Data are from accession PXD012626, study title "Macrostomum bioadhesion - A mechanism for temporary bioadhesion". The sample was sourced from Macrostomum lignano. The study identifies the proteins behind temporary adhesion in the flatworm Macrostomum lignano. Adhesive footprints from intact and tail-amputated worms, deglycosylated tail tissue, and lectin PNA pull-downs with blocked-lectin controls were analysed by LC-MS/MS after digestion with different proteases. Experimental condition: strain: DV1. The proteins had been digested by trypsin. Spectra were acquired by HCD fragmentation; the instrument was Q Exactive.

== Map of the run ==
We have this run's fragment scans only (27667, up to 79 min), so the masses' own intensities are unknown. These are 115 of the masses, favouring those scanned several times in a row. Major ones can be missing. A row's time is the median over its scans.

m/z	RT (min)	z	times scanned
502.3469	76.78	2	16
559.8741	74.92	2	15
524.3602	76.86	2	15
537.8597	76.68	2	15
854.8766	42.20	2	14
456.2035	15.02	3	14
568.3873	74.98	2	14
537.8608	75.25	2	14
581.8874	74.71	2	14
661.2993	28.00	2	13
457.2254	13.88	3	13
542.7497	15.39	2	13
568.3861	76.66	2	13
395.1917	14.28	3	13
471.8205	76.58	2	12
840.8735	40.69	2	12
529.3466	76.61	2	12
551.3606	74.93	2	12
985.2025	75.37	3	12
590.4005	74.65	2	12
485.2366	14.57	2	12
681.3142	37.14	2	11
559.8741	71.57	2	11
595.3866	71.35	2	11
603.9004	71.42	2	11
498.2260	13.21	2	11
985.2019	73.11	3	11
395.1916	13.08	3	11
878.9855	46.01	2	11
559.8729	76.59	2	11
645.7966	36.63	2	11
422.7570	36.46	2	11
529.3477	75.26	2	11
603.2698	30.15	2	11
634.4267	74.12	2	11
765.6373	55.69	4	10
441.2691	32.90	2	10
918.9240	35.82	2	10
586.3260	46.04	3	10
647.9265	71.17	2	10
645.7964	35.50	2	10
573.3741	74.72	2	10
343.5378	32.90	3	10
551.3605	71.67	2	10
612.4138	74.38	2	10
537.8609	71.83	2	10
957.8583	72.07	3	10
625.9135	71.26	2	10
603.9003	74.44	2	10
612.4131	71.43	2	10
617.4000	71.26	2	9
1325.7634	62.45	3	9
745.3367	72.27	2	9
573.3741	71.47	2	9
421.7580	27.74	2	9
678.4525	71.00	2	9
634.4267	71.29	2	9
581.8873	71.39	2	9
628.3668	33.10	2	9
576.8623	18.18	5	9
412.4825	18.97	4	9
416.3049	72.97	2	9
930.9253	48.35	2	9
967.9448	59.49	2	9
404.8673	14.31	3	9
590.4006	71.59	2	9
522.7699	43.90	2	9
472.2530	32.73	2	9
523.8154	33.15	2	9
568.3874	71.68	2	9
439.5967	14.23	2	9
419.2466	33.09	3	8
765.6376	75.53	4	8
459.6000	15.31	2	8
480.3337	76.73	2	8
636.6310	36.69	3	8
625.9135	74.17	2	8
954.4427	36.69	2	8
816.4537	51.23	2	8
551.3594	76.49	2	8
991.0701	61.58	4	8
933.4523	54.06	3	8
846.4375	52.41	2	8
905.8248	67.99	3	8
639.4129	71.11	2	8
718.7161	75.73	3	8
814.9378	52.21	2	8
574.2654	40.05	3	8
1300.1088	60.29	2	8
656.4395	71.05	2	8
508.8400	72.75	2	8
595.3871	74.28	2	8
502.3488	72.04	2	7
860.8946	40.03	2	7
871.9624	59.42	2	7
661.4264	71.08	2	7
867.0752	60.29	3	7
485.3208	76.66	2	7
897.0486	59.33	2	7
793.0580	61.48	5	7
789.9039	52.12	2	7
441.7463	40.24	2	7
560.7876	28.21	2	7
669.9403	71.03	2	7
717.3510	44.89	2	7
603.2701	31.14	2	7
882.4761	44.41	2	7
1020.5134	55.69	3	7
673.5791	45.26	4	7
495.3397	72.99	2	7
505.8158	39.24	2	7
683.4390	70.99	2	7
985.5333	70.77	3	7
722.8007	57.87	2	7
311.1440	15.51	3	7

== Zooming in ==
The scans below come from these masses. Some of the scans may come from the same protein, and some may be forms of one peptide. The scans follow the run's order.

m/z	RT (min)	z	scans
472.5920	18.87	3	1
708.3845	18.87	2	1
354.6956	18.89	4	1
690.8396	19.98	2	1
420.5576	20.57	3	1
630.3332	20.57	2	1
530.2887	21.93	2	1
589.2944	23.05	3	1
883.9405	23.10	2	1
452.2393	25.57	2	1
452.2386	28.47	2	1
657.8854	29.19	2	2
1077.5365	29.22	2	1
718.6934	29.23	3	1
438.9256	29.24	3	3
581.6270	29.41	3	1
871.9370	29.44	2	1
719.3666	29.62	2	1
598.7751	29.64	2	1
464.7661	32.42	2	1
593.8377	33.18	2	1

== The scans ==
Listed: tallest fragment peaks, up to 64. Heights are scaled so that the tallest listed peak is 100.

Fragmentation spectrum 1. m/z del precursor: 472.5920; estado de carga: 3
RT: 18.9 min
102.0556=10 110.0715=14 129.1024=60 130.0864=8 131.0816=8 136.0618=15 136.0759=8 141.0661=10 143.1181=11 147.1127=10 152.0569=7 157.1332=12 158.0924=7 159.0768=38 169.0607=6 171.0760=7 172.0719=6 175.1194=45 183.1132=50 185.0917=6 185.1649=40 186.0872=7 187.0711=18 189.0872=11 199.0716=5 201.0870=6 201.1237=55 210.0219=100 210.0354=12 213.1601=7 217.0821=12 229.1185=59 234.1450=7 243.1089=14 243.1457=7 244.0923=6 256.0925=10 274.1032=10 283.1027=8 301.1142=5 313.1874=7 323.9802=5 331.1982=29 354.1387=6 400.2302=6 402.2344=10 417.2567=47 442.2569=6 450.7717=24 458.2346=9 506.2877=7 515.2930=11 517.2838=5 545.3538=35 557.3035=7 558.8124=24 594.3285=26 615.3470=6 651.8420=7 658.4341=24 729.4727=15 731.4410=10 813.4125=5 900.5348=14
Top candidate: LDASEGNALKGGKR
Confidence: almost certain
Other candidates: none
From: Paramyosin (A0A1I8JI03)
Annotation:
229.1185 b2
201.1237 a2
417.2567 y4
175.1194 y1
545.3538 y5
594.3285 y12^2
658.4341 y6
558.8124 y11^2
450.7717 y9^2
729.4727 y7
243.1089 internal-GNA
900.5348 y9
515.2930 y10^2
274.1032 internal-DAS
256.0925 internal-DAS-H2O
102.0556 Imm-E
283.1027 internal-EGN-H2O
506.2877 y10-H2O^2
651.8420 y13^2
243.1457 internal-KGG
158.0924 y1-NH3
400.2302 y4-NH3
442.2569 y9-NH3^2
301.1142 internal-EGN

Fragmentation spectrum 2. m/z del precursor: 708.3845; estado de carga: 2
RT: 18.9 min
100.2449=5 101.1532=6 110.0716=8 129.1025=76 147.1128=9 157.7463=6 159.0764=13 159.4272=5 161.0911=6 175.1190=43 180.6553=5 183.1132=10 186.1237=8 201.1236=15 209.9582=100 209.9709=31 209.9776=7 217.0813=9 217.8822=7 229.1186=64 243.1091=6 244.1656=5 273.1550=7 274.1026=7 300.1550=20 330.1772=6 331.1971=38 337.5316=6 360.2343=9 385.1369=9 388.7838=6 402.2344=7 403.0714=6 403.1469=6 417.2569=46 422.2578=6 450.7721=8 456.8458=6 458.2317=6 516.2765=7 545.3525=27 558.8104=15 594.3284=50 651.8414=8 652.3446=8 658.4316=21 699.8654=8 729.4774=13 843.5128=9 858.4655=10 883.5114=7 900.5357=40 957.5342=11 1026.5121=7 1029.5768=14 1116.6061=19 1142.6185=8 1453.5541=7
The same neutral mass as scan 1, at another charge and at about the same time. Shared peaks include that scan's y5, y6, y7, y9, y9^2, y11^2, y12^2 and y13^2.
Top candidate: LDASEGNALKGGKR
Confidence: almost certain
Other candidates: none
From: Paramyosin (A0A1I8JI03)
Annotation:
229.1186 b2
594.3284 y12^2
417.2569 y4
175.1190 y1
900.5357 y9
545.3525 y5
658.4316 y6
300.1550 b3
1116.6061 y11
558.8104 y11^2
201.1236 a2
1029.5768 y10
159.0764 internal-AS
729.4774 y7
360.2343 y3
843.5128 y8
217.0813 internal-SE
186.1237 internal-KG
652.3446 y13^2 13C
651.8414 y13^2
450.7721 y9^2
699.8654 prec-NH3^2
883.5114 y9-NH3
274.1026 internal-DAS
243.1091 internal-GNA
422.2578 y8^2
403.1469 internal-DASE

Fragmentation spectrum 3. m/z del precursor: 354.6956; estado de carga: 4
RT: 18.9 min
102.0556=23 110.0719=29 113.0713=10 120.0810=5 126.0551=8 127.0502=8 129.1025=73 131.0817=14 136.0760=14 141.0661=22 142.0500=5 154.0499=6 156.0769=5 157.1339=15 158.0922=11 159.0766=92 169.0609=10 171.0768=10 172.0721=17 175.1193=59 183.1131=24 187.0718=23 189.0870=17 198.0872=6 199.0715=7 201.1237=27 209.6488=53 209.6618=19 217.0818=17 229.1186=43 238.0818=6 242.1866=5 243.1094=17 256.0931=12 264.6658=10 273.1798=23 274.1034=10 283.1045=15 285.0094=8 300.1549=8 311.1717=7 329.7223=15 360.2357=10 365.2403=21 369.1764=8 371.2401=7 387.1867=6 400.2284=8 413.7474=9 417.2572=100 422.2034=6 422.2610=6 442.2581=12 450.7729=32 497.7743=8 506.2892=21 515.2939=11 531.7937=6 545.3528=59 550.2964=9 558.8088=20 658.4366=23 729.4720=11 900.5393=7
The same neutral mass as scan 1, at another charge and at about the same time. Recurring here: scan 1's y4, y5, y6, y7, y9, y9^2, y10^2 and y11^2.
Top candidate: LDASEGNALKGGKR
Confidence: almost certain
Other candidates: none
From: Paramyosin (A0A1I8JI03)
Annotation:
417.2572 y4
159.0766 internal-AS
175.1193 y1
545.3528 y5
229.1186 b2
450.7729 y9^2
201.1237 a2
273.1798 y5^2
658.4366 y6
187.0718 internal-DA
102.0556 Imm-E
141.0661 internal-AS-H2O
506.2892 y10-H2O^2
365.2403 y7^2
558.8088 y11^2
217.0818 internal-SE
243.1094 internal-GNA
189.0870 internal-SE-CO
172.0721 internal-GN
329.7223 y6^2
131.0817 internal-AS-CO
442.2581 y9-NH3^2
256.0931 internal-DAS-H2O
729.4720 y7
158.0922 y1-NH3
515.2939 y10^2
274.1034 internal-DAS
264.6658 y5-NH3^2
360.2357 y3
550.2964 y11-NH3^2
413.7474 y8-NH3^2
300.1549 b3
369.1764 b4-H2O
400.2284 y4-NH3
900.5393 y9
371.2401 internal-KGGK
199.0715 internal-SE-H2O
422.2610 y8^2
387.1867 b4
242.1866 internal-LK

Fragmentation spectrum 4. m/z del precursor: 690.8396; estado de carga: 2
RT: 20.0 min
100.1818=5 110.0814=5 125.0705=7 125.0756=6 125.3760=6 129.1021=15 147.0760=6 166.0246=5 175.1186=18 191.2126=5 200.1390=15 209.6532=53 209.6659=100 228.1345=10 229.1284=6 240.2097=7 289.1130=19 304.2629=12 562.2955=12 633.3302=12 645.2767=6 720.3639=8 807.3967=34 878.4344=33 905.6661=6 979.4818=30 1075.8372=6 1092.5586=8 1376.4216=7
Top candidate: SSNLTASSASASAAR
Confidence: almost certain
Other candidates: none
From: Paramyosin (A0A1I8JI03)
Annotation:
807.3967 y9
878.4344 y10
979.4818 y11
289.1130 b3
175.1186 y1
200.1390 internal-NL-CO
562.2955 y6
633.3302 y7
228.1345 internal-NL
1092.5586 y12
720.3639 y8
147.0760 a2
229.1284 y2-NH3

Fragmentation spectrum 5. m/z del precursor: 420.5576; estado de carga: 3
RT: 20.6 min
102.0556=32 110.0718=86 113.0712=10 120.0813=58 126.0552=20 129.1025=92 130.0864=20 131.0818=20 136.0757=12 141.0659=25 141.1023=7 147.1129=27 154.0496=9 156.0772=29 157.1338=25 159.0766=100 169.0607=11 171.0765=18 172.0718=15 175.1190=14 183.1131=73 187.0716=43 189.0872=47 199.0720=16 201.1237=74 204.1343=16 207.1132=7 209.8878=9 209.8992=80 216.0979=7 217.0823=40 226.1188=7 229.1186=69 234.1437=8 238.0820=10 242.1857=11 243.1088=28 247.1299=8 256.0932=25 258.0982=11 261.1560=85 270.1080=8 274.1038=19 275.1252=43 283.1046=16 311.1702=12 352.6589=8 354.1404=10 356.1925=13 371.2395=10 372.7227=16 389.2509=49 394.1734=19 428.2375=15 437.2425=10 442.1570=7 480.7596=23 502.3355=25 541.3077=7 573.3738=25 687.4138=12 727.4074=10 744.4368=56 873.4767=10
Relative to scan 3, the neutral mass is about 156.10 Da lighter. The peaks in common include that scan's b2. Shifted by that mass: that scan's y3 to 204.1343 (y2 here), y4 to 261.1560 (y3 here), y5 to 389.2509 (y4 here), y6 to 502.3355 (y5 here), y7 to 573.3738 (y6 here).
Top candidate: LDASEGNALKGGK
Confidence: almost certain
Other candidates: none
From: Paramyosin (A0A1I8JI03)
Annotation:
129.1025 y1-H2O
261.1560 y3
201.1237 a2
229.1186 b2
744.4368 y8
389.2509 y4
102.0556 Imm-E
243.1088 internal-GNA
147.1129 y1
573.3738 y6
256.0932 internal-DAS-H2O
502.3355 y5
480.7596 y10^2
131.0818 y3^2
130.0864 y1-NH3
274.1038 internal-DAS
204.1343 y2
372.7227 y8^2
428.2375 y9-H2O^2
356.1925 internal-GNAL
687.4138 y7
437.2425 y9^2
873.4767 y9
371.2395 y4-H2O
727.4074 y8-NH3

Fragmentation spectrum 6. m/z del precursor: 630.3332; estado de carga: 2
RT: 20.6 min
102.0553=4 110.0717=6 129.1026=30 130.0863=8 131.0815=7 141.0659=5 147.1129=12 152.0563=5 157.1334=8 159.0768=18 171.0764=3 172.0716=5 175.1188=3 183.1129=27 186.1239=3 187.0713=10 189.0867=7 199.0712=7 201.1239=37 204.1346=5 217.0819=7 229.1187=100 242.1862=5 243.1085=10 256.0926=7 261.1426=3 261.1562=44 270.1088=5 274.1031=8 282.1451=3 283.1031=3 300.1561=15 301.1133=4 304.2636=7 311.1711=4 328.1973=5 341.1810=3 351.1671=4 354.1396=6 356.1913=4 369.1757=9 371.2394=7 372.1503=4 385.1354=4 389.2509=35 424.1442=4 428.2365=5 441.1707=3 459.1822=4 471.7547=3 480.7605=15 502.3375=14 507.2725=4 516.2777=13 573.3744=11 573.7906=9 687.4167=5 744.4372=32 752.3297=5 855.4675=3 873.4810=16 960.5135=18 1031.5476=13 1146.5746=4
The same neutral mass as scan 5, in a different charge state and at about the same time. Shared peaks include that scan's y3, y4, y5, y6, y7, y8, y9 and y10^2.
Top candidate: LDASEGNALKGGK
Confidence: almost certain
Other candidates: none
From: Paramyosin (A0A1I8JI03)
Annotation:
229.1187 b2
261.1562 y3
201.1239 a2
389.2509 y4
744.4372 y8
129.1026 y1-H2O
159.0768 internal-AS
960.5135 y10
873.4810 y9
300.1561 b3
480.7605 y10^2
502.3375 y5
1031.5476 y11
516.2777 y11^2
147.1129 y1
573.3744 y6
187.0713 internal-DA
243.1085 internal-GNA
573.7906 y12^2
369.1757 b4-H2O
130.0863 y1-NH3
274.1031 internal-DAS
131.0815 internal-AS-CO
217.0819 internal-SE
371.2394 y4-H2O
199.0712 internal-SE-H2O
256.0926 internal-DAS-H2O
189.0867 internal-SE-CO
204.1346 y2
242.1862 internal-LK
428.2365 y9-H2O^2
172.0716 internal-GN
141.0659 internal-AS-H2O
687.4167 y7
507.2725 y11-H2O^2
356.1913 internal-GNAL
1146.5746 y12
372.1503 internal-EGNA
102.0553 Imm-E
301.1133 internal-EGN
855.4675 y9-H2O
186.1239 y2-H2O
471.7547 y10-H2O^2
282.1451 b3-H2O
283.1031 internal-EGN-H2O

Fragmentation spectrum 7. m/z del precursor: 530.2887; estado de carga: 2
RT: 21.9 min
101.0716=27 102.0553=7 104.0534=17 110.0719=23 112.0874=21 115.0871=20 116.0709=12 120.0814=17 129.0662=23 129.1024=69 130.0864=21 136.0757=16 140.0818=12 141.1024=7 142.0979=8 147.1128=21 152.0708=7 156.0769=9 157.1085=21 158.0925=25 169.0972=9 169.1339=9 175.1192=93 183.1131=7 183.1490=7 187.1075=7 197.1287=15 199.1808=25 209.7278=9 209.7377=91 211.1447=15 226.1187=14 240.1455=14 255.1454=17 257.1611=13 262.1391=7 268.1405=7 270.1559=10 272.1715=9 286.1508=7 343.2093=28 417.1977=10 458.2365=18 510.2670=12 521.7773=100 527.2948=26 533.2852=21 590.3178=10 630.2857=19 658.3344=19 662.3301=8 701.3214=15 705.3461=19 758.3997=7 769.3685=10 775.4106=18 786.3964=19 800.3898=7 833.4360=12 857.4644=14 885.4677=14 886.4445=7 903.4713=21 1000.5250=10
Top candidate: RQLEMQVR
Confidence: almost certain
Other candidates: none
From: Paramyosin (A0A1I8JI03)
Annotation:
521.7773 prec-NH3^2
175.1192 y1
101.0716 Imm-Q
527.2948 b4
158.0925 y1-NH3
903.4713 y7
112.0874 Imm-R-NH3
533.2852 y4
157.1085 y1-H2O
786.3964 b6
658.3344 b5
775.4106 y6
104.0534 Imm-M
255.1454 b4-H2O^2
857.4644 a7
885.4677 b7
257.1611 y2-NH3
510.2670 b4-NH3
769.3685 b6-NH3
662.3301 y5
758.3997 a6
102.0553 Imm-E
886.4445 y7-NH3
268.1405 b2-NH3

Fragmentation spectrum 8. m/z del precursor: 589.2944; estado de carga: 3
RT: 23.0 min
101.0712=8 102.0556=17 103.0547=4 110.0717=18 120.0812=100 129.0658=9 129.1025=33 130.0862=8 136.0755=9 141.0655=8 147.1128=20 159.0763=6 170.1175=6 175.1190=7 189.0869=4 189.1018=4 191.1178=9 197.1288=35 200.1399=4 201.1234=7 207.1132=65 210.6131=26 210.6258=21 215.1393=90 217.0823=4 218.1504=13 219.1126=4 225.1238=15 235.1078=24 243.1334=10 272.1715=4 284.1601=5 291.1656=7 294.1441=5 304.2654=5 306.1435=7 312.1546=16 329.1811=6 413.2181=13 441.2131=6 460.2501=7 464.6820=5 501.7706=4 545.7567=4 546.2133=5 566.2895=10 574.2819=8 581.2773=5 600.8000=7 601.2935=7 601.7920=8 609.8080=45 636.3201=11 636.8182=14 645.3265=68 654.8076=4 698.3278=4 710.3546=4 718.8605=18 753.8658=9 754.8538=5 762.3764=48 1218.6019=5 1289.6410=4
Top candidate: ELSFASEEERKNQAK
Confidence: almost certain
Other candidates: none
From: Paramyosin (A0A1I8JI03)
Annotation:
120.0812 Imm-F
215.1393 a2
645.3265 y11^2
207.1132 internal-SF-CO
762.3764 y13^2
609.8080 y10^2
129.1025 y1-H2O
235.1078 internal-SF
147.1128 y1
718.8605 y12^2
102.0556 a1
312.1546 b3-H2O
225.1238 b2-H2O
636.8182 y11-NH3^2
218.1504 y2
636.3201 y11-H2O^2
243.1334 b2
566.2895 y9^2
191.1178 internal-FA-CO
753.8658 y13-NH3^2
130.0862 y1-NH3
141.0655 internal-AS-H2O
101.0712 Imm-Q
601.7920 y10-NH3^2 13C
306.1435 internal-SFA
601.2935 y10-NH3^2
460.2501 y4
600.8000 y10-H2O^2
201.1234 y2-NH3
159.0763 internal-AS
329.1811 y3-NH3
1218.6019 y10
1289.6410 y11
217.0823 internal-SE
200.1399 y2-H2O
501.7706 y8^2
219.1126 internal-FA
189.0869 internal-SE-CO

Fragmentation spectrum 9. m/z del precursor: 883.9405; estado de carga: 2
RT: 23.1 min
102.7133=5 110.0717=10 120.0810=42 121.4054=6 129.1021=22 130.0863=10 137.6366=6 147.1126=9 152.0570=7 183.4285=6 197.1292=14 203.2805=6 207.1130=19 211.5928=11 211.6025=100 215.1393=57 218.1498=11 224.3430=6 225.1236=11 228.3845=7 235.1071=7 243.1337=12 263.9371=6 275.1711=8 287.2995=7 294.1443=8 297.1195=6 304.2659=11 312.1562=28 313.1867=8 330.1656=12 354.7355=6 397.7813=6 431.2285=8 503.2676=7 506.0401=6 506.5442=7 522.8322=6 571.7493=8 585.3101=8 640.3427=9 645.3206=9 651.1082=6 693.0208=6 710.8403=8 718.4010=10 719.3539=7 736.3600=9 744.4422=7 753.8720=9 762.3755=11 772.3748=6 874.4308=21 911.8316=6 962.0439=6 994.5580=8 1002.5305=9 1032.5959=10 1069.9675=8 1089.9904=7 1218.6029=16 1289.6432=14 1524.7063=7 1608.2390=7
Top candidate: ELSFASEEERKNQAK at M+1
Confidence: almost certain
Other candidates: none
From: Paramyosin (A0A1I8JI03)
Annotation:
215.1393 a2
120.0810 Imm-F
312.1562 b3-H2O
129.1021 y1-H2O
874.4308 prec-H2O^2
1218.6029 y10
1289.6432 y11
243.1337 b2
330.1656 b3
218.1498 y2
762.3755 y13^2
225.1236 b2-H2O
130.0863 y1-NH3
645.3206 y11^2
1002.5305 y8
147.1126 y1
710.8403 b12^2
744.4422 y6

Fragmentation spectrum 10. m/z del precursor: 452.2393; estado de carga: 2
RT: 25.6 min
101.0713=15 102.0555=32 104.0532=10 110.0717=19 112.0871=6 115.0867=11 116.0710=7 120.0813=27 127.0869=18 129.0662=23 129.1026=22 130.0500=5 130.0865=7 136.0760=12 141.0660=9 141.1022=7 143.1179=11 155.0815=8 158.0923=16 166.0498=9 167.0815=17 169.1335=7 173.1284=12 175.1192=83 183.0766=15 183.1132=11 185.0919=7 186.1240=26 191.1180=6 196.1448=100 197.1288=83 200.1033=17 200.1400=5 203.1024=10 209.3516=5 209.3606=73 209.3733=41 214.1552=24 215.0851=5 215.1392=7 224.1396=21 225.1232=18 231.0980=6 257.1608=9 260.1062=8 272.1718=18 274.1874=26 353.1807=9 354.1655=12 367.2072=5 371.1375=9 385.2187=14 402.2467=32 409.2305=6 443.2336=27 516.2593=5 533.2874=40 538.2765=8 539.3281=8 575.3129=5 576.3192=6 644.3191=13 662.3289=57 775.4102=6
Against scan 7, the neutral mass is about 156.10 Da lighter. Shared peaks include that scan's y1, y4, y5 and y6.
Top candidate: QLEMQVR
Confidence: almost certain
Other candidates: none
From: Paramyosin (A0A1I8JI03)
Annotation:
175.1192 y1
662.3289 y5
533.2874 y4
402.2467 y3
102.0555 Imm-E
443.2336 prec-H2O^2
274.1874 y2
214.1552 a2
224.1396 b2-H2O
225.1232 b2-NH3
158.0923 y1-NH3
101.0713 a1
385.2187 y3-NH3
644.3191 y5-H2O
354.1655 b3-NH3
104.0532 Imm-M
257.1608 y2-NH3
353.1807 b3-H2O
775.4102 y6
112.0871 Imm-R-NH3
516.2593 y4-NH3

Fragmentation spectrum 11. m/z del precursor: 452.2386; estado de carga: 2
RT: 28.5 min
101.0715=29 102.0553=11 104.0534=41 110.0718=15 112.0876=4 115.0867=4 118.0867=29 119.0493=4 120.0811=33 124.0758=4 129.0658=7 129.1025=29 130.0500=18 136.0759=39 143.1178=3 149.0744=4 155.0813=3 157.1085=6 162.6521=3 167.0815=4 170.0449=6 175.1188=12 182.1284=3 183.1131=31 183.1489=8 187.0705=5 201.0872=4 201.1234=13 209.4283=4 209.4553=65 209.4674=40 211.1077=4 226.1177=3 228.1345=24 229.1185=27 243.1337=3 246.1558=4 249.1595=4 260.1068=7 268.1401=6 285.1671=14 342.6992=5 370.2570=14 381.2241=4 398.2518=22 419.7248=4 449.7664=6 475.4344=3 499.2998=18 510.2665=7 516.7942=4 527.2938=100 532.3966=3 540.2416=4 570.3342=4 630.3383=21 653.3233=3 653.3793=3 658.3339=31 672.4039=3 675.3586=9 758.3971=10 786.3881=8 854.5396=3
Relative to scan 7, the neutral mass is about 156.10 Da lighter. Recurring here: that scan's b4, b5 and b6.
Top candidate: RQLEMQV
Confidence: almost certain
Other candidates: none
From: Paramyosin (A0A1I8JI03)
Annotation:
527.2938 b4
104.0534 Imm-M
658.3339 b5
101.0715 Imm-Q
118.0867 y1
229.1185 y2-NH3
228.1345 y2-H2O
398.2518 b3
630.3383 a5
499.2998 a4
285.1671 b2
370.2570 a3
102.0553 Imm-E
758.3971 a6
786.3881 b6
510.2665 b4-NH3
268.1401 b2-NH3
112.0876 Imm-R-NH3
381.2241 b3-NH3

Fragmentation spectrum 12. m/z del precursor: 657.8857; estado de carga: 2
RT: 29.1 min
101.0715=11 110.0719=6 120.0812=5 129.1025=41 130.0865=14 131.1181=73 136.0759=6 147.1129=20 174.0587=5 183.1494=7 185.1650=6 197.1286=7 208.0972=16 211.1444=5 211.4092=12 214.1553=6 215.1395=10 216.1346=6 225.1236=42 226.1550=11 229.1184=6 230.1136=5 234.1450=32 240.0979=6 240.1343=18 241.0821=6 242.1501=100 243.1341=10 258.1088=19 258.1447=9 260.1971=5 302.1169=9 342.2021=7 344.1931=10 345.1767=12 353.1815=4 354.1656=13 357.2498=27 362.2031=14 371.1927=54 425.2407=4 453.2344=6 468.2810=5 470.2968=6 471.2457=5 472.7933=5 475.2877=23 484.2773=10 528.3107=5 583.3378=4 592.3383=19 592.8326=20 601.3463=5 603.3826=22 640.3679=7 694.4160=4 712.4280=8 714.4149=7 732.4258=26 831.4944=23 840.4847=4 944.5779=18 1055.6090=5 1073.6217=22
Top candidate: LQELVEKLQSK
Confidence: almost certain
Other candidates: none
From: Paramyosin (A0A1I8JI03)
Annotation:
242.1501 b2
371.1927 b3
225.1236 b2-NH3
129.1025 y1-H2O
234.1450 y2
732.4258 y6
475.2877 y4
831.4944 y7
1073.6217 y9
603.3826 y5
147.1129 y1
592.8326 y10-NH3^2
258.1088 internal-QE
592.3383 y10-H2O^2
944.5779 y8
240.1343 internal-EK-H2O
362.2031 y3
130.0865 y1-NH3
354.1656 b3-NH3
345.1767 y3-NH3
101.0715 Imm-Q
484.2773 b4
344.1931 y3-H2O
243.1341 internal-EL
215.1395 internal-EL-CO
258.1447 internal-EK
342.2021 internal-ELV
714.4149 y6-H2O
229.1184 internal-VE
214.1553 a2
470.2968 internal-LVEK
240.0979 internal-QE-H2O
216.1346 y2-H2O
230.1136 internal-QE-CO
601.3463 y10^2
472.7933 y8^2
471.2457 internal-ELVE
528.3107 y9-H2O^2
1055.6090 y9-H2O
468.2810 b8-H2O^2
840.4847 b7
353.1815 b3-H2O

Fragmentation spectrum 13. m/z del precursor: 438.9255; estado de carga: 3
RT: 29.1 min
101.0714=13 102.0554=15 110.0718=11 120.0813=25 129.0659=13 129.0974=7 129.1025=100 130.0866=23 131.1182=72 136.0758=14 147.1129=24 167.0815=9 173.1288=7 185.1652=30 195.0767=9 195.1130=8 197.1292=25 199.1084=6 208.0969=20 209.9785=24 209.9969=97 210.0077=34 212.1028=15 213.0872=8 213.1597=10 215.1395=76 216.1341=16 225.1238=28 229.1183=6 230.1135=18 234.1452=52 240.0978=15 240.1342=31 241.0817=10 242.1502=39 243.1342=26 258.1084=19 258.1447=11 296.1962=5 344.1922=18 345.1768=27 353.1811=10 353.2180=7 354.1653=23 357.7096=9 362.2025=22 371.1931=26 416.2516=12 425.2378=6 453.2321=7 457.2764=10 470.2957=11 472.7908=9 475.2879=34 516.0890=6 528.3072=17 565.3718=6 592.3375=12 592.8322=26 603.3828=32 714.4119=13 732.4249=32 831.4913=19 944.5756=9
Same neutral mass as scan 12, in a different charge state and at about the same time. The peaks in common include scan 12's y2, y3, y4, y5, y6, y7, y8 and y8^2.
Top candidate: LQELVEKLQSK
Confidence: almost certain
Other candidates: none
From: Paramyosin (A0A1I8JI03)
Annotation:
129.1025 y1-H2O
234.1452 y2
242.1502 b2
475.2879 y4
732.4249 y6
603.3828 y5
225.1238 b2-NH3
345.1768 y3-NH3
592.8322 y10-NH3^2
371.1931 b3
147.1129 y1
354.1653 b3-NH3
130.0866 y1-NH3
362.2025 y3
831.4913 y7
344.1922 y3-H2O
528.3072 y9-H2O^2
216.1341 y2-H2O
102.0554 Imm-E
714.4119 y6-H2O
101.0714 Imm-Q
416.2516 y7^2
592.3375 y10-H2O^2
470.2957 internal-LVEK
353.1811 b3-H2O
457.2764 y4-H2O
357.7096 y6-H2O^2
944.5756 y8
472.7908 y8^2

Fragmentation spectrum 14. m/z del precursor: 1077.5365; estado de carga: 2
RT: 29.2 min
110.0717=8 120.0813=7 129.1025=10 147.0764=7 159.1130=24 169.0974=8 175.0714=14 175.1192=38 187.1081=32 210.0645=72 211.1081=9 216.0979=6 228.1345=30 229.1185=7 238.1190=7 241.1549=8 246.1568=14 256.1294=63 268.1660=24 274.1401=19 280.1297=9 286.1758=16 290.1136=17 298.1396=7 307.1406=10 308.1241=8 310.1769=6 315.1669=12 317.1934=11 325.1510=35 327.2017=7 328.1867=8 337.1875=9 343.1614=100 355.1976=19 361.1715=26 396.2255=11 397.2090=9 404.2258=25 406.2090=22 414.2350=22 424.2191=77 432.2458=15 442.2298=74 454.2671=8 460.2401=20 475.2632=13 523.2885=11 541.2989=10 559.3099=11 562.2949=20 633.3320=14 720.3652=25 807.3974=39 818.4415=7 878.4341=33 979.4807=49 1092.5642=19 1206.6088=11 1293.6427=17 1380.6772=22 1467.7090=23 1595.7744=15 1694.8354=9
Compared with scan 4, this peptide measures about 773.39 Da heavier. The peaks in common include scan 4's y1, y6, y7, y8, y9, y10, y11 and y12.
Top candidate: SSVSVVQSSSNLTASSASASAAR
Confidence: almost certain
Other candidates: none
From: Paramyosin (A0A1I8JI03)
Annotation:
343.1614 b4-H2O
442.2298 b5-H2O
256.1294 b3-H2O
979.4807 y11
807.3974 y9
175.1192 y1
878.4341 y10
187.1081 internal-SV
228.1345 internal-VQ
361.1715 b4
404.2258 y4
720.3652 y8
159.1130 internal-SV-CO
268.1660 internal-VSV-H2O
1467.7090 y16
1380.6772 y15
414.2350 internal-SVVQ
460.2401 b5
562.2949 y6
1092.5642 y12
274.1401 b3
1293.6427 y14
286.1758 internal-VSV
1595.7744 y17
432.2458 a5
246.1568 y2
175.0714 b2
633.3320 y7
475.2632 y5
315.1669 internal-VQS
317.1934 y3
1206.6088 y13
559.3099 b6
541.2989 b6-H2O
1694.8354 y18
169.0974 internal-SV-H2O
327.2017 internal-VVQ
147.0764 a2
216.0979 internal-QS

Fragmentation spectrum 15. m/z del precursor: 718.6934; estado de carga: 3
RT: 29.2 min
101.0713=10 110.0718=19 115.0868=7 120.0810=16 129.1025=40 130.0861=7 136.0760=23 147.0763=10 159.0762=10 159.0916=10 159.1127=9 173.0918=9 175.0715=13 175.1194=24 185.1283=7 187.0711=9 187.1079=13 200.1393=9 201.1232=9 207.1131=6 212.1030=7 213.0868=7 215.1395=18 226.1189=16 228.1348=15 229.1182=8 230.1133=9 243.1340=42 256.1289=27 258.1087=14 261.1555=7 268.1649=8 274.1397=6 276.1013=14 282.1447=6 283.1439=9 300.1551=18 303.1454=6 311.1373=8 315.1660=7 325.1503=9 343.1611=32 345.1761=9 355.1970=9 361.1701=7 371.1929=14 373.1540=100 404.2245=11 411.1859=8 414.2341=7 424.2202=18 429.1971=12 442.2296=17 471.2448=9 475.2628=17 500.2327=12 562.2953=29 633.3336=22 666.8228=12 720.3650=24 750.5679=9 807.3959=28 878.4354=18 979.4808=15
Same neutral mass as scan 14, at another charge and at about the same time. Recurring here: that scan's y4, y5, y6, y7, y8, y9, y10 and y11.
Top candidate: SSVSVVQSSSNLTASSASASAAR
Confidence: almost certain
Other candidates: none
From: Paramyosin (A0A1I8JI03)
Annotation:
343.1611 b4-H2O
562.2953 y6
807.3959 y9
256.1289 b3-H2O
175.1194 y1
720.3650 y8
633.3336 y7
878.4354 y10
442.2296 b5-H2O
475.2628 y5
979.4808 y11
175.0715 b2
404.2245 y4
147.0763 a2
101.0713 Imm-Q
230.1133 internal-ASA
315.1660 internal-VQS
212.1030 internal-ASA-H2O
361.1701 b4
414.2341 internal-SVVQ
274.1397 b3

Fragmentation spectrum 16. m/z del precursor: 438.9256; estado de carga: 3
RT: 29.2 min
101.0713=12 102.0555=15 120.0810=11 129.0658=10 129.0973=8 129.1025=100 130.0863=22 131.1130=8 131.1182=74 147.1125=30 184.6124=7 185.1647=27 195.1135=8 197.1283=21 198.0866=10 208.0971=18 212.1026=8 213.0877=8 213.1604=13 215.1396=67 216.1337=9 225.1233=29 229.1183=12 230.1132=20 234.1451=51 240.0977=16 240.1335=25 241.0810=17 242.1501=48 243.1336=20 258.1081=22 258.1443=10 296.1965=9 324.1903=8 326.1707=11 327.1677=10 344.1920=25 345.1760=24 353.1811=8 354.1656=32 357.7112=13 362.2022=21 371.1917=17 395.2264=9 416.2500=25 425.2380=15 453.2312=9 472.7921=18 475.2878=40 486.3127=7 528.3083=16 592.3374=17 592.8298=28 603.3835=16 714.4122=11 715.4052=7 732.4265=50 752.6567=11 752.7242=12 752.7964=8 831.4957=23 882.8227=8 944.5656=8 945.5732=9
Same precursor as scan 13 and at about the same time. Shared peaks include scan 13's y3, y4, y5, y6, y7, y7^2, y8 and y8^2.
Top candidate: LQELVEKLQSK
Confidence: almost certain
Other candidates: none
From: Paramyosin (A0A1I8JI03)
Annotation:
129.1025 y1-H2O
215.1396 internal-EL-CO
234.1451 y2
732.4265 y6
242.1501 b2
475.2878 y4
354.1656 b3-NH3
147.1125 y1
225.1233 b2-NH3
592.8298 y10-NH3^2
185.1647 internal-LV-CO
416.2500 y7^2
344.1920 y3-H2O
240.1335 internal-EK-H2O
345.1760 y3-NH3
831.4957 y7
130.0863 y1-NH3
258.1081 internal-QE
362.2022 y3
230.1132 internal-QE-CO
243.1336 internal-EL
472.7921 y8^2
371.1917 b3
592.3374 y10-H2O^2
240.0977 internal-QE-H2O
603.3835 y5
528.3083 y9-H2O^2
102.0555 Imm-E
213.1604 internal-LV
357.7112 y6-H2O^2
101.0713 Imm-Q
229.1183 internal-VE
714.4122 y6-H2O
258.1443 internal-EK
216.1337 y2-H2O
945.5732 y8 13C
944.5656 y8
353.1811 b3-H2O
715.4052 y6-NH3

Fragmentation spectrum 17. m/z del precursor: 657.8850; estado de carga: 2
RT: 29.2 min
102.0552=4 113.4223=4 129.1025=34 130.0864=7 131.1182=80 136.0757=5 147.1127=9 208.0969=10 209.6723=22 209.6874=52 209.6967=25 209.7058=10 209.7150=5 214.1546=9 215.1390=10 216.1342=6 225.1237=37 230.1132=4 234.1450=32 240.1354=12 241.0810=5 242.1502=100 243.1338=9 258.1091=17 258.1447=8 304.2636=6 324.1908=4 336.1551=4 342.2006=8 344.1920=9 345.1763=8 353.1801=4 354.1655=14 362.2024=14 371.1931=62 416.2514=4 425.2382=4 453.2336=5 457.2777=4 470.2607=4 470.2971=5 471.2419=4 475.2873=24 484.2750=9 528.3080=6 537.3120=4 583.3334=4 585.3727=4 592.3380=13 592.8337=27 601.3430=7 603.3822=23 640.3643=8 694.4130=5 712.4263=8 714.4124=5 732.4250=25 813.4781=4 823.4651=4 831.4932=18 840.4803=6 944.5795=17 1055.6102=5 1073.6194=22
The same neutral mass as scan 16, in a different charge state and at about the same time. Recurring here: scan 16's y2, y3, y4, y5, y6, y7, y7^2 and y8.
Top candidate: LQELVEKLQSK
Confidence: almost certain
Other candidates: none
From: Paramyosin (A0A1I8JI03)
Annotation:
242.1502 b2
371.1931 b3
225.1237 b2-NH3
129.1025 y1-H2O
234.1450 y2
592.8337 y10-NH3^2
732.4250 y6
475.2873 y4
603.3822 y5
1073.6194 y9
831.4932 y7
944.5795 y8
258.1091 internal-QE
354.1655 b3-NH3
362.2024 y3
592.3380 y10-H2O^2
240.1354 internal-EK-H2O
215.1390 internal-EL-CO
484.2750 b4
214.1546 a2
344.1920 y3-H2O
147.1127 y1
243.1338 internal-EL
342.2006 internal-ELV
258.1447 internal-EK
345.1763 y3-NH3
130.0864 y1-NH3
601.3430 y10^2
528.3080 y9-H2O^2
840.4803 b7
216.1342 y2-H2O
470.2971 internal-LVEK
1055.6102 y9-H2O
714.4124 y6-H2O
457.2777 y4-H2O
230.1132 internal-QE-CO
471.2419 internal-ELVE
353.1801 b3-H2O
324.1908 internal-ELV-H2O
470.2607 internal-QELV
585.3727 y5-H2O
537.3120 y9^2
416.2514 y7^2
813.4781 y7-H2O
102.0552 Imm-E

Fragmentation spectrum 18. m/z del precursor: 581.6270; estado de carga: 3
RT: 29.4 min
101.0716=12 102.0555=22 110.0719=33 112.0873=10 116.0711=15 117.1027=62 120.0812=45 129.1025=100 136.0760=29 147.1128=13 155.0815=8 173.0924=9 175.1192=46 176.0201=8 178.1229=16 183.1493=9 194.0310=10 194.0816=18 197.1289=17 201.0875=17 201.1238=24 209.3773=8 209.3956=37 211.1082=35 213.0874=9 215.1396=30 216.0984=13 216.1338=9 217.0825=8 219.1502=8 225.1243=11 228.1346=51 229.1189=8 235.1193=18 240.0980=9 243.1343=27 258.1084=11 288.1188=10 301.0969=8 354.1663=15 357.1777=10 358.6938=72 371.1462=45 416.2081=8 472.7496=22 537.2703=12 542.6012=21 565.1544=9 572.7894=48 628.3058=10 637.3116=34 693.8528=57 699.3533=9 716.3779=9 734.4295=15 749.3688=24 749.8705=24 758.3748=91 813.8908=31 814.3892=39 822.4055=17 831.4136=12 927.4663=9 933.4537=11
Top candidate: VQELEAELDQEQRR
Confidence: almost certain
Other candidates: none
From: Paramyosin (A0A1I8JI03)
Annotation:
758.3748 y12^2
358.6938 y5^2
693.8528 y11^2
228.1346 b2
572.7894 y9^2
175.1192 y1
814.3892 y6-NH3
211.1082 b2-NH3
637.3116 y10^2
813.8908 y13-NH3^2
215.1396 internal-EL-CO
243.1343 internal-EL
201.1238 internal-LD-CO
749.3688 y12-H2O^2
749.8705 y12-H2O^2 13C
102.0555 Imm-E
472.7496 y7^2
822.4055 y13^2
201.0875 internal-EA
101.0716 Imm-Q
537.2703 y8^2
831.4136 y6
258.1084 internal-QE
225.1243 internal-EL-H2O
628.3058 y10-H2O^2
357.1777 b3
112.0873 Imm-R-NH3
716.3779 y5
173.0924 internal-EA-CO
927.4663 y7-NH3
240.0980 internal-QE-H2O
699.3533 y5-NH3
416.2081 y6^2
229.1189 internal-LD

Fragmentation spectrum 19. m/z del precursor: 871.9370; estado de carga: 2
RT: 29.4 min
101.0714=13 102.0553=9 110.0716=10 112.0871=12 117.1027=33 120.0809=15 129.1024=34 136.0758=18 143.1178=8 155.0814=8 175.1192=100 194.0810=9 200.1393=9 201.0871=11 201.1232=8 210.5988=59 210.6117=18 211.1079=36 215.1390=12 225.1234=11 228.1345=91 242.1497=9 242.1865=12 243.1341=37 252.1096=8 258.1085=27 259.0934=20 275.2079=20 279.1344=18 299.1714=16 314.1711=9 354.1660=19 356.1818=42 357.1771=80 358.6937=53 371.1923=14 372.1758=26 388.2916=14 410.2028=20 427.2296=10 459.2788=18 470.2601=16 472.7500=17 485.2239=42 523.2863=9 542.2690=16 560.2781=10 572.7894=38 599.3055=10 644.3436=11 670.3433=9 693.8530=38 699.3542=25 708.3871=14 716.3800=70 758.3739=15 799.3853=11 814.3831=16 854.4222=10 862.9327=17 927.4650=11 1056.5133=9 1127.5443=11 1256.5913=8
Same neutral mass as scan 18, in a different charge state and at about the same time. The peaks in common include scan 18's b2, b3, y1, y5, y7^2, y9^2, y11^2 and y12^2.
Top candidate: VQELEAELDQEQRR
Confidence: almost certain
Other candidates: none
From: Paramyosin (A0A1I8JI03)
Annotation:
175.1192 y1
228.1345 b2
357.1771 b3
716.3800 y5
572.7894 y9^2
693.8530 y11^2
243.1341 internal-EL
211.1079 b2-NH3
258.1085 internal-QE
372.1758 internal-ELE
699.3542 y5-NH3
354.1660 internal-ELE-H2O
459.2788 y3
862.9327 prec-H2O^2
472.7500 y7^2
814.3831 y6-NH3
470.2601 b4
542.2690 internal-QEQR
758.3739 y12^2
371.1923 internal-QEL
101.0714 Imm-Q
215.1390 internal-EL-CO
112.0871 Imm-R-NH3
1127.5443 y9-NH3
799.3853 b7
225.1234 internal-EL-H2O
927.4650 y7-NH3
201.0871 internal-EA
599.3055 b5
670.3433 b6
1056.5133 y8-NH3
102.0553 Imm-E
314.1711 internal-LEA
200.1393 a2
1256.5913 y10-NH3

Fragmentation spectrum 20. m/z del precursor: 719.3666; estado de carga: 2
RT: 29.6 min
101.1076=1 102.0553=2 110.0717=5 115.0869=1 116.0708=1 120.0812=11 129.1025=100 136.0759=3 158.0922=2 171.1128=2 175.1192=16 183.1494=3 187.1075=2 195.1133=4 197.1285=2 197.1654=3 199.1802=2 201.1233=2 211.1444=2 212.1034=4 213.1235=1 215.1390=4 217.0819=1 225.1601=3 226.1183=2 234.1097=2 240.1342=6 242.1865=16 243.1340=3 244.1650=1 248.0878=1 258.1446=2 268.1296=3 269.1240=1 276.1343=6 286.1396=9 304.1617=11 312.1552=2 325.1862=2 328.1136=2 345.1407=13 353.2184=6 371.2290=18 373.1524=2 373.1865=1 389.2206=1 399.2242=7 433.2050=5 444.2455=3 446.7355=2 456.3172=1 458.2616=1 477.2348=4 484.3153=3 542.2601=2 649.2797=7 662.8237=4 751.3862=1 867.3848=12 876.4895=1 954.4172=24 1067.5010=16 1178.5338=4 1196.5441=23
Top candidate: LKELSFASEEER
Confidence: almost certain
Other candidates: none
From: Paramyosin (A0A1I8JI03)
Annotation:
954.4172 y8
1196.5441 y10
371.2290 b3
242.1865 b2
1067.5010 y9
175.1192 y1
867.3848 y7
120.0812 Imm-F
304.1617 y2
649.2797 y5
353.2184 b3-H2O
240.1342 internal-KE-H2O
433.2050 y3
662.8237 y11^2
477.2348 internal-ELSF
215.1390 internal-EL-CO
1178.5338 y10-H2O
225.1601 b2-NH3
484.3153 b4
243.1340 internal-EL
258.1446 internal-KE
158.0922 y1-NH3
102.0553 Imm-E
201.1233 internal-LS
458.2616 internal-KELS
456.3172 a4
217.0819 internal-SE
101.1076 Imm-K
876.4895 b8

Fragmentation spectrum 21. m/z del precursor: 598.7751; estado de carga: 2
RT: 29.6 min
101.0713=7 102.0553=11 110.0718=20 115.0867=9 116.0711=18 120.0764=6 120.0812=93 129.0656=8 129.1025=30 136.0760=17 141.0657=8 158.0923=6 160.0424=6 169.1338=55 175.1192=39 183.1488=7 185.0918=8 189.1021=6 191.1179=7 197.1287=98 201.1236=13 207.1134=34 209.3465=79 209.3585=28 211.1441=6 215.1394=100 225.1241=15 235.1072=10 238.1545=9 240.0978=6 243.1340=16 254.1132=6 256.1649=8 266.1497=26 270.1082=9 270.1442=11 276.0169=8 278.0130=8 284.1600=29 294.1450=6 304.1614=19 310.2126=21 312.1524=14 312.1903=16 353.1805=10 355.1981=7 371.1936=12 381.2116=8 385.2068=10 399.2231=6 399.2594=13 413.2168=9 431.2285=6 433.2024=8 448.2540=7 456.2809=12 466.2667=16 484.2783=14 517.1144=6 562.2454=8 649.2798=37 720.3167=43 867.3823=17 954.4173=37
Compared with scan 20, this peptide measures about 241.18 Da lighter. Recurring here: scan 20's y1, y2, y3, y5, y7 and y8. Shifted by that mass: scan 20's b4 to 243.1340 (b2 here).
Top candidate: ELSFASEEER
Confidence: almost certain
Other candidates: none
From: Paramyosin (A0A1I8JI03)
Annotation:
215.1394 a2
120.0812 Imm-F
720.3167 y6
175.1192 y1
954.4173 y8
649.2798 y5
304.1614 y2
867.3823 y7
243.1340 b2
225.1241 b2-H2O
312.1524 b3-H2O
102.0553 a1
562.2454 y4
433.2024 y3
158.0923 y1-NH3

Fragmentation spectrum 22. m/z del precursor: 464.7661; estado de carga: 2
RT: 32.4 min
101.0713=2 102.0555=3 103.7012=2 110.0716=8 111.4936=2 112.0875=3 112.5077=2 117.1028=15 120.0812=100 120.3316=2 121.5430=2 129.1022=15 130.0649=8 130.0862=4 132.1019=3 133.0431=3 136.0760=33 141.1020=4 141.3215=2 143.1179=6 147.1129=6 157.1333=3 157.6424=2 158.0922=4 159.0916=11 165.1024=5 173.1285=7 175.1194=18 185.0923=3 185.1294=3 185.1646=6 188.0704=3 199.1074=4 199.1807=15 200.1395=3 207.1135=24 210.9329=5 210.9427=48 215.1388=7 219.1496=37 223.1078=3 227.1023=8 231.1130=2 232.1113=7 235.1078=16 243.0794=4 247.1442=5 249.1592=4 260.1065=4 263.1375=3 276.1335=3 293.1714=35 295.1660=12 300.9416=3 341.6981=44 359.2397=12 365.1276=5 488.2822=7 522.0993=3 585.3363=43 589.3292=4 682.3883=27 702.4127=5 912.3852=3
Top candidate: FVPPELAR
Confidence: more likely than not
Other candidates: none
From: Succinate dehydrogenase assembly factor 2, mitochondrial (A0A1I8IDJ2), if the peptide is right
Annotation:
120.0812 Imm-F
341.6981 y6^2
585.3363 y5
219.1496 a2
293.1714 y5^2
682.3883 y6
175.1194 y1
359.2397 y3
227.1023 internal-PE
488.2822 y4
247.1442 b2
199.1074 internal-PE-CO
158.0922 y1-NH3
157.1333 internal-LA-CO
102.0555 Imm-E
185.1294 internal-LA
112.0875 Imm-R-NH3

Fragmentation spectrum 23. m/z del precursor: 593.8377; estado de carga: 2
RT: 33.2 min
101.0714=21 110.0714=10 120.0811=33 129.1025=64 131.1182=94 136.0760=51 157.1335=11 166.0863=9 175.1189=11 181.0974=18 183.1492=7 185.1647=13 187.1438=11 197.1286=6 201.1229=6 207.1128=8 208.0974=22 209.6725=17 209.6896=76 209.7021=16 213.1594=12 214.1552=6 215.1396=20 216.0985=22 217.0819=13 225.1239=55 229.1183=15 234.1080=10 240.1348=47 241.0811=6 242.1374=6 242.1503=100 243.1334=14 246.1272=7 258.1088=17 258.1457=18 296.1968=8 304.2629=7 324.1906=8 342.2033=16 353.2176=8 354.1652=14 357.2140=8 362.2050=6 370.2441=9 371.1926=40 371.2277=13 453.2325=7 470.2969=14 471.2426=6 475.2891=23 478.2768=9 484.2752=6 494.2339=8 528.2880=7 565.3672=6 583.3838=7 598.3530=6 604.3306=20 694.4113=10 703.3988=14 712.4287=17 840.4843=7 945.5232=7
Relative to scan 13, the neutral mass is about 128.09 Da lighter. The peaks in common include that scan's b2 and b3. Moved by the same mass: scan 13's y3 to 234.1080 (y2 here), y5 to 475.2891 (y4 here), y6 to 604.3306 (y5 here), y7 to 703.3988 (y6 here).
Top candidate: LQELVEKLQS
Confidence: almost certain
Other candidates: none
From: Paramyosin (A0A1I8JI03)
Annotation:
242.1503 b2
225.1239 b2-NH3
371.1926 b3
475.2891 y4
216.0985 y2-H2O
101.0714 Imm-Q
604.3306 y5
342.2033 internal-ELV
470.2969 internal-LVEK
354.1652 b3-NH3
703.3988 y6
371.2277 internal-EKL
217.0819 y2-NH3
234.1080 y2
370.2441 internal-KLQ
357.2140 internal-VEK
324.1906 internal-ELV-H2O
353.2176 internal-EKL-H2O
945.5232 y8
840.4843 b7
528.2880 y9-H2O^2
471.2426 internal-ELVE
484.2752 b4
214.1552 a2

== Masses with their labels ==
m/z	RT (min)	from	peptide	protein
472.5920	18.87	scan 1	LDASEGNALKGGKR	Paramyosin (A0A1I8JI03)
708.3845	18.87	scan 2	LDASEGNALKGGKR	Paramyosin (A0A1I8JI03)
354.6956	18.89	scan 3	LDASEGNALKGGKR	Paramyosin (A0A1I8JI03)
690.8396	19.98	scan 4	SSNLTASSASASAAR	Paramyosin (A0A1I8JI03)
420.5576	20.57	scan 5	LDASEGNALKGGK	Paramyosin (A0A1I8JI03)
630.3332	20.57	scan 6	LDASEGNALKGGK	Paramyosin (A0A1I8JI03)
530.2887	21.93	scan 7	RQLEMQVR	Paramyosin (A0A1I8JI03)
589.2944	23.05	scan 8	ELSFASEEERKNQAK	Paramyosin (A0A1I8JI03)
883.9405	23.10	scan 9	ELSFASEEERKNQAK at M+1	Paramyosin (A0A1I8JI03)
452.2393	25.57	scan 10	QLEMQVR	Paramyosin (A0A1I8JI03)
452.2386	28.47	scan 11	RQLEMQV	Paramyosin (A0A1I8JI03)
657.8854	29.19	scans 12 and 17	LQELVEKLQSK	Paramyosin (A0A1I8JI03)
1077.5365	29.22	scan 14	SSVSVVQSSSNLTASSASASAAR	Paramyosin (A0A1I8JI03)
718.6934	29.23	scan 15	SSVSVVQSSSNLTASSASASAAR	Paramyosin (A0A1I8JI03)
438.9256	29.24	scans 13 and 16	LQELVEKLQSK	Paramyosin (A0A1I8JI03)
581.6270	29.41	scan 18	VQELEAELDQEQRR	Paramyosin (A0A1I8JI03)
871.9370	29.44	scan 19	VQELEAELDQEQRR	Paramyosin (A0A1I8JI03)
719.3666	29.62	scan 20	LKELSFASEEER	Paramyosin (A0A1I8JI03)
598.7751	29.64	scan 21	ELSFASEEER	Paramyosin (A0A1I8JI03)
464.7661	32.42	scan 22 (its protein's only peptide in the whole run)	FVPPELAR (uncertain)	Succinate dehydrogenase assembly factor 2, mitochondrial (A0A1I8IDJ2), if the peptide is right (rests on one peptide)
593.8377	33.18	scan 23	LQELVEKLQS	Paramyosin (A0A1I8JI03)

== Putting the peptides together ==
- Scans 1, 2, 3, 4, 5, 6, 7, 8, 9, 10, 11, 12, 13, 14, 15, 16, 17, 18, 19, 20, 21 and 23: 13 peptides of Paramyosin (A0A1I8JI03). These scans cover residues 1810-1817, 1823-1836, 1845-1858, 1873-1900 and 1952-1974 of its 1988 residues.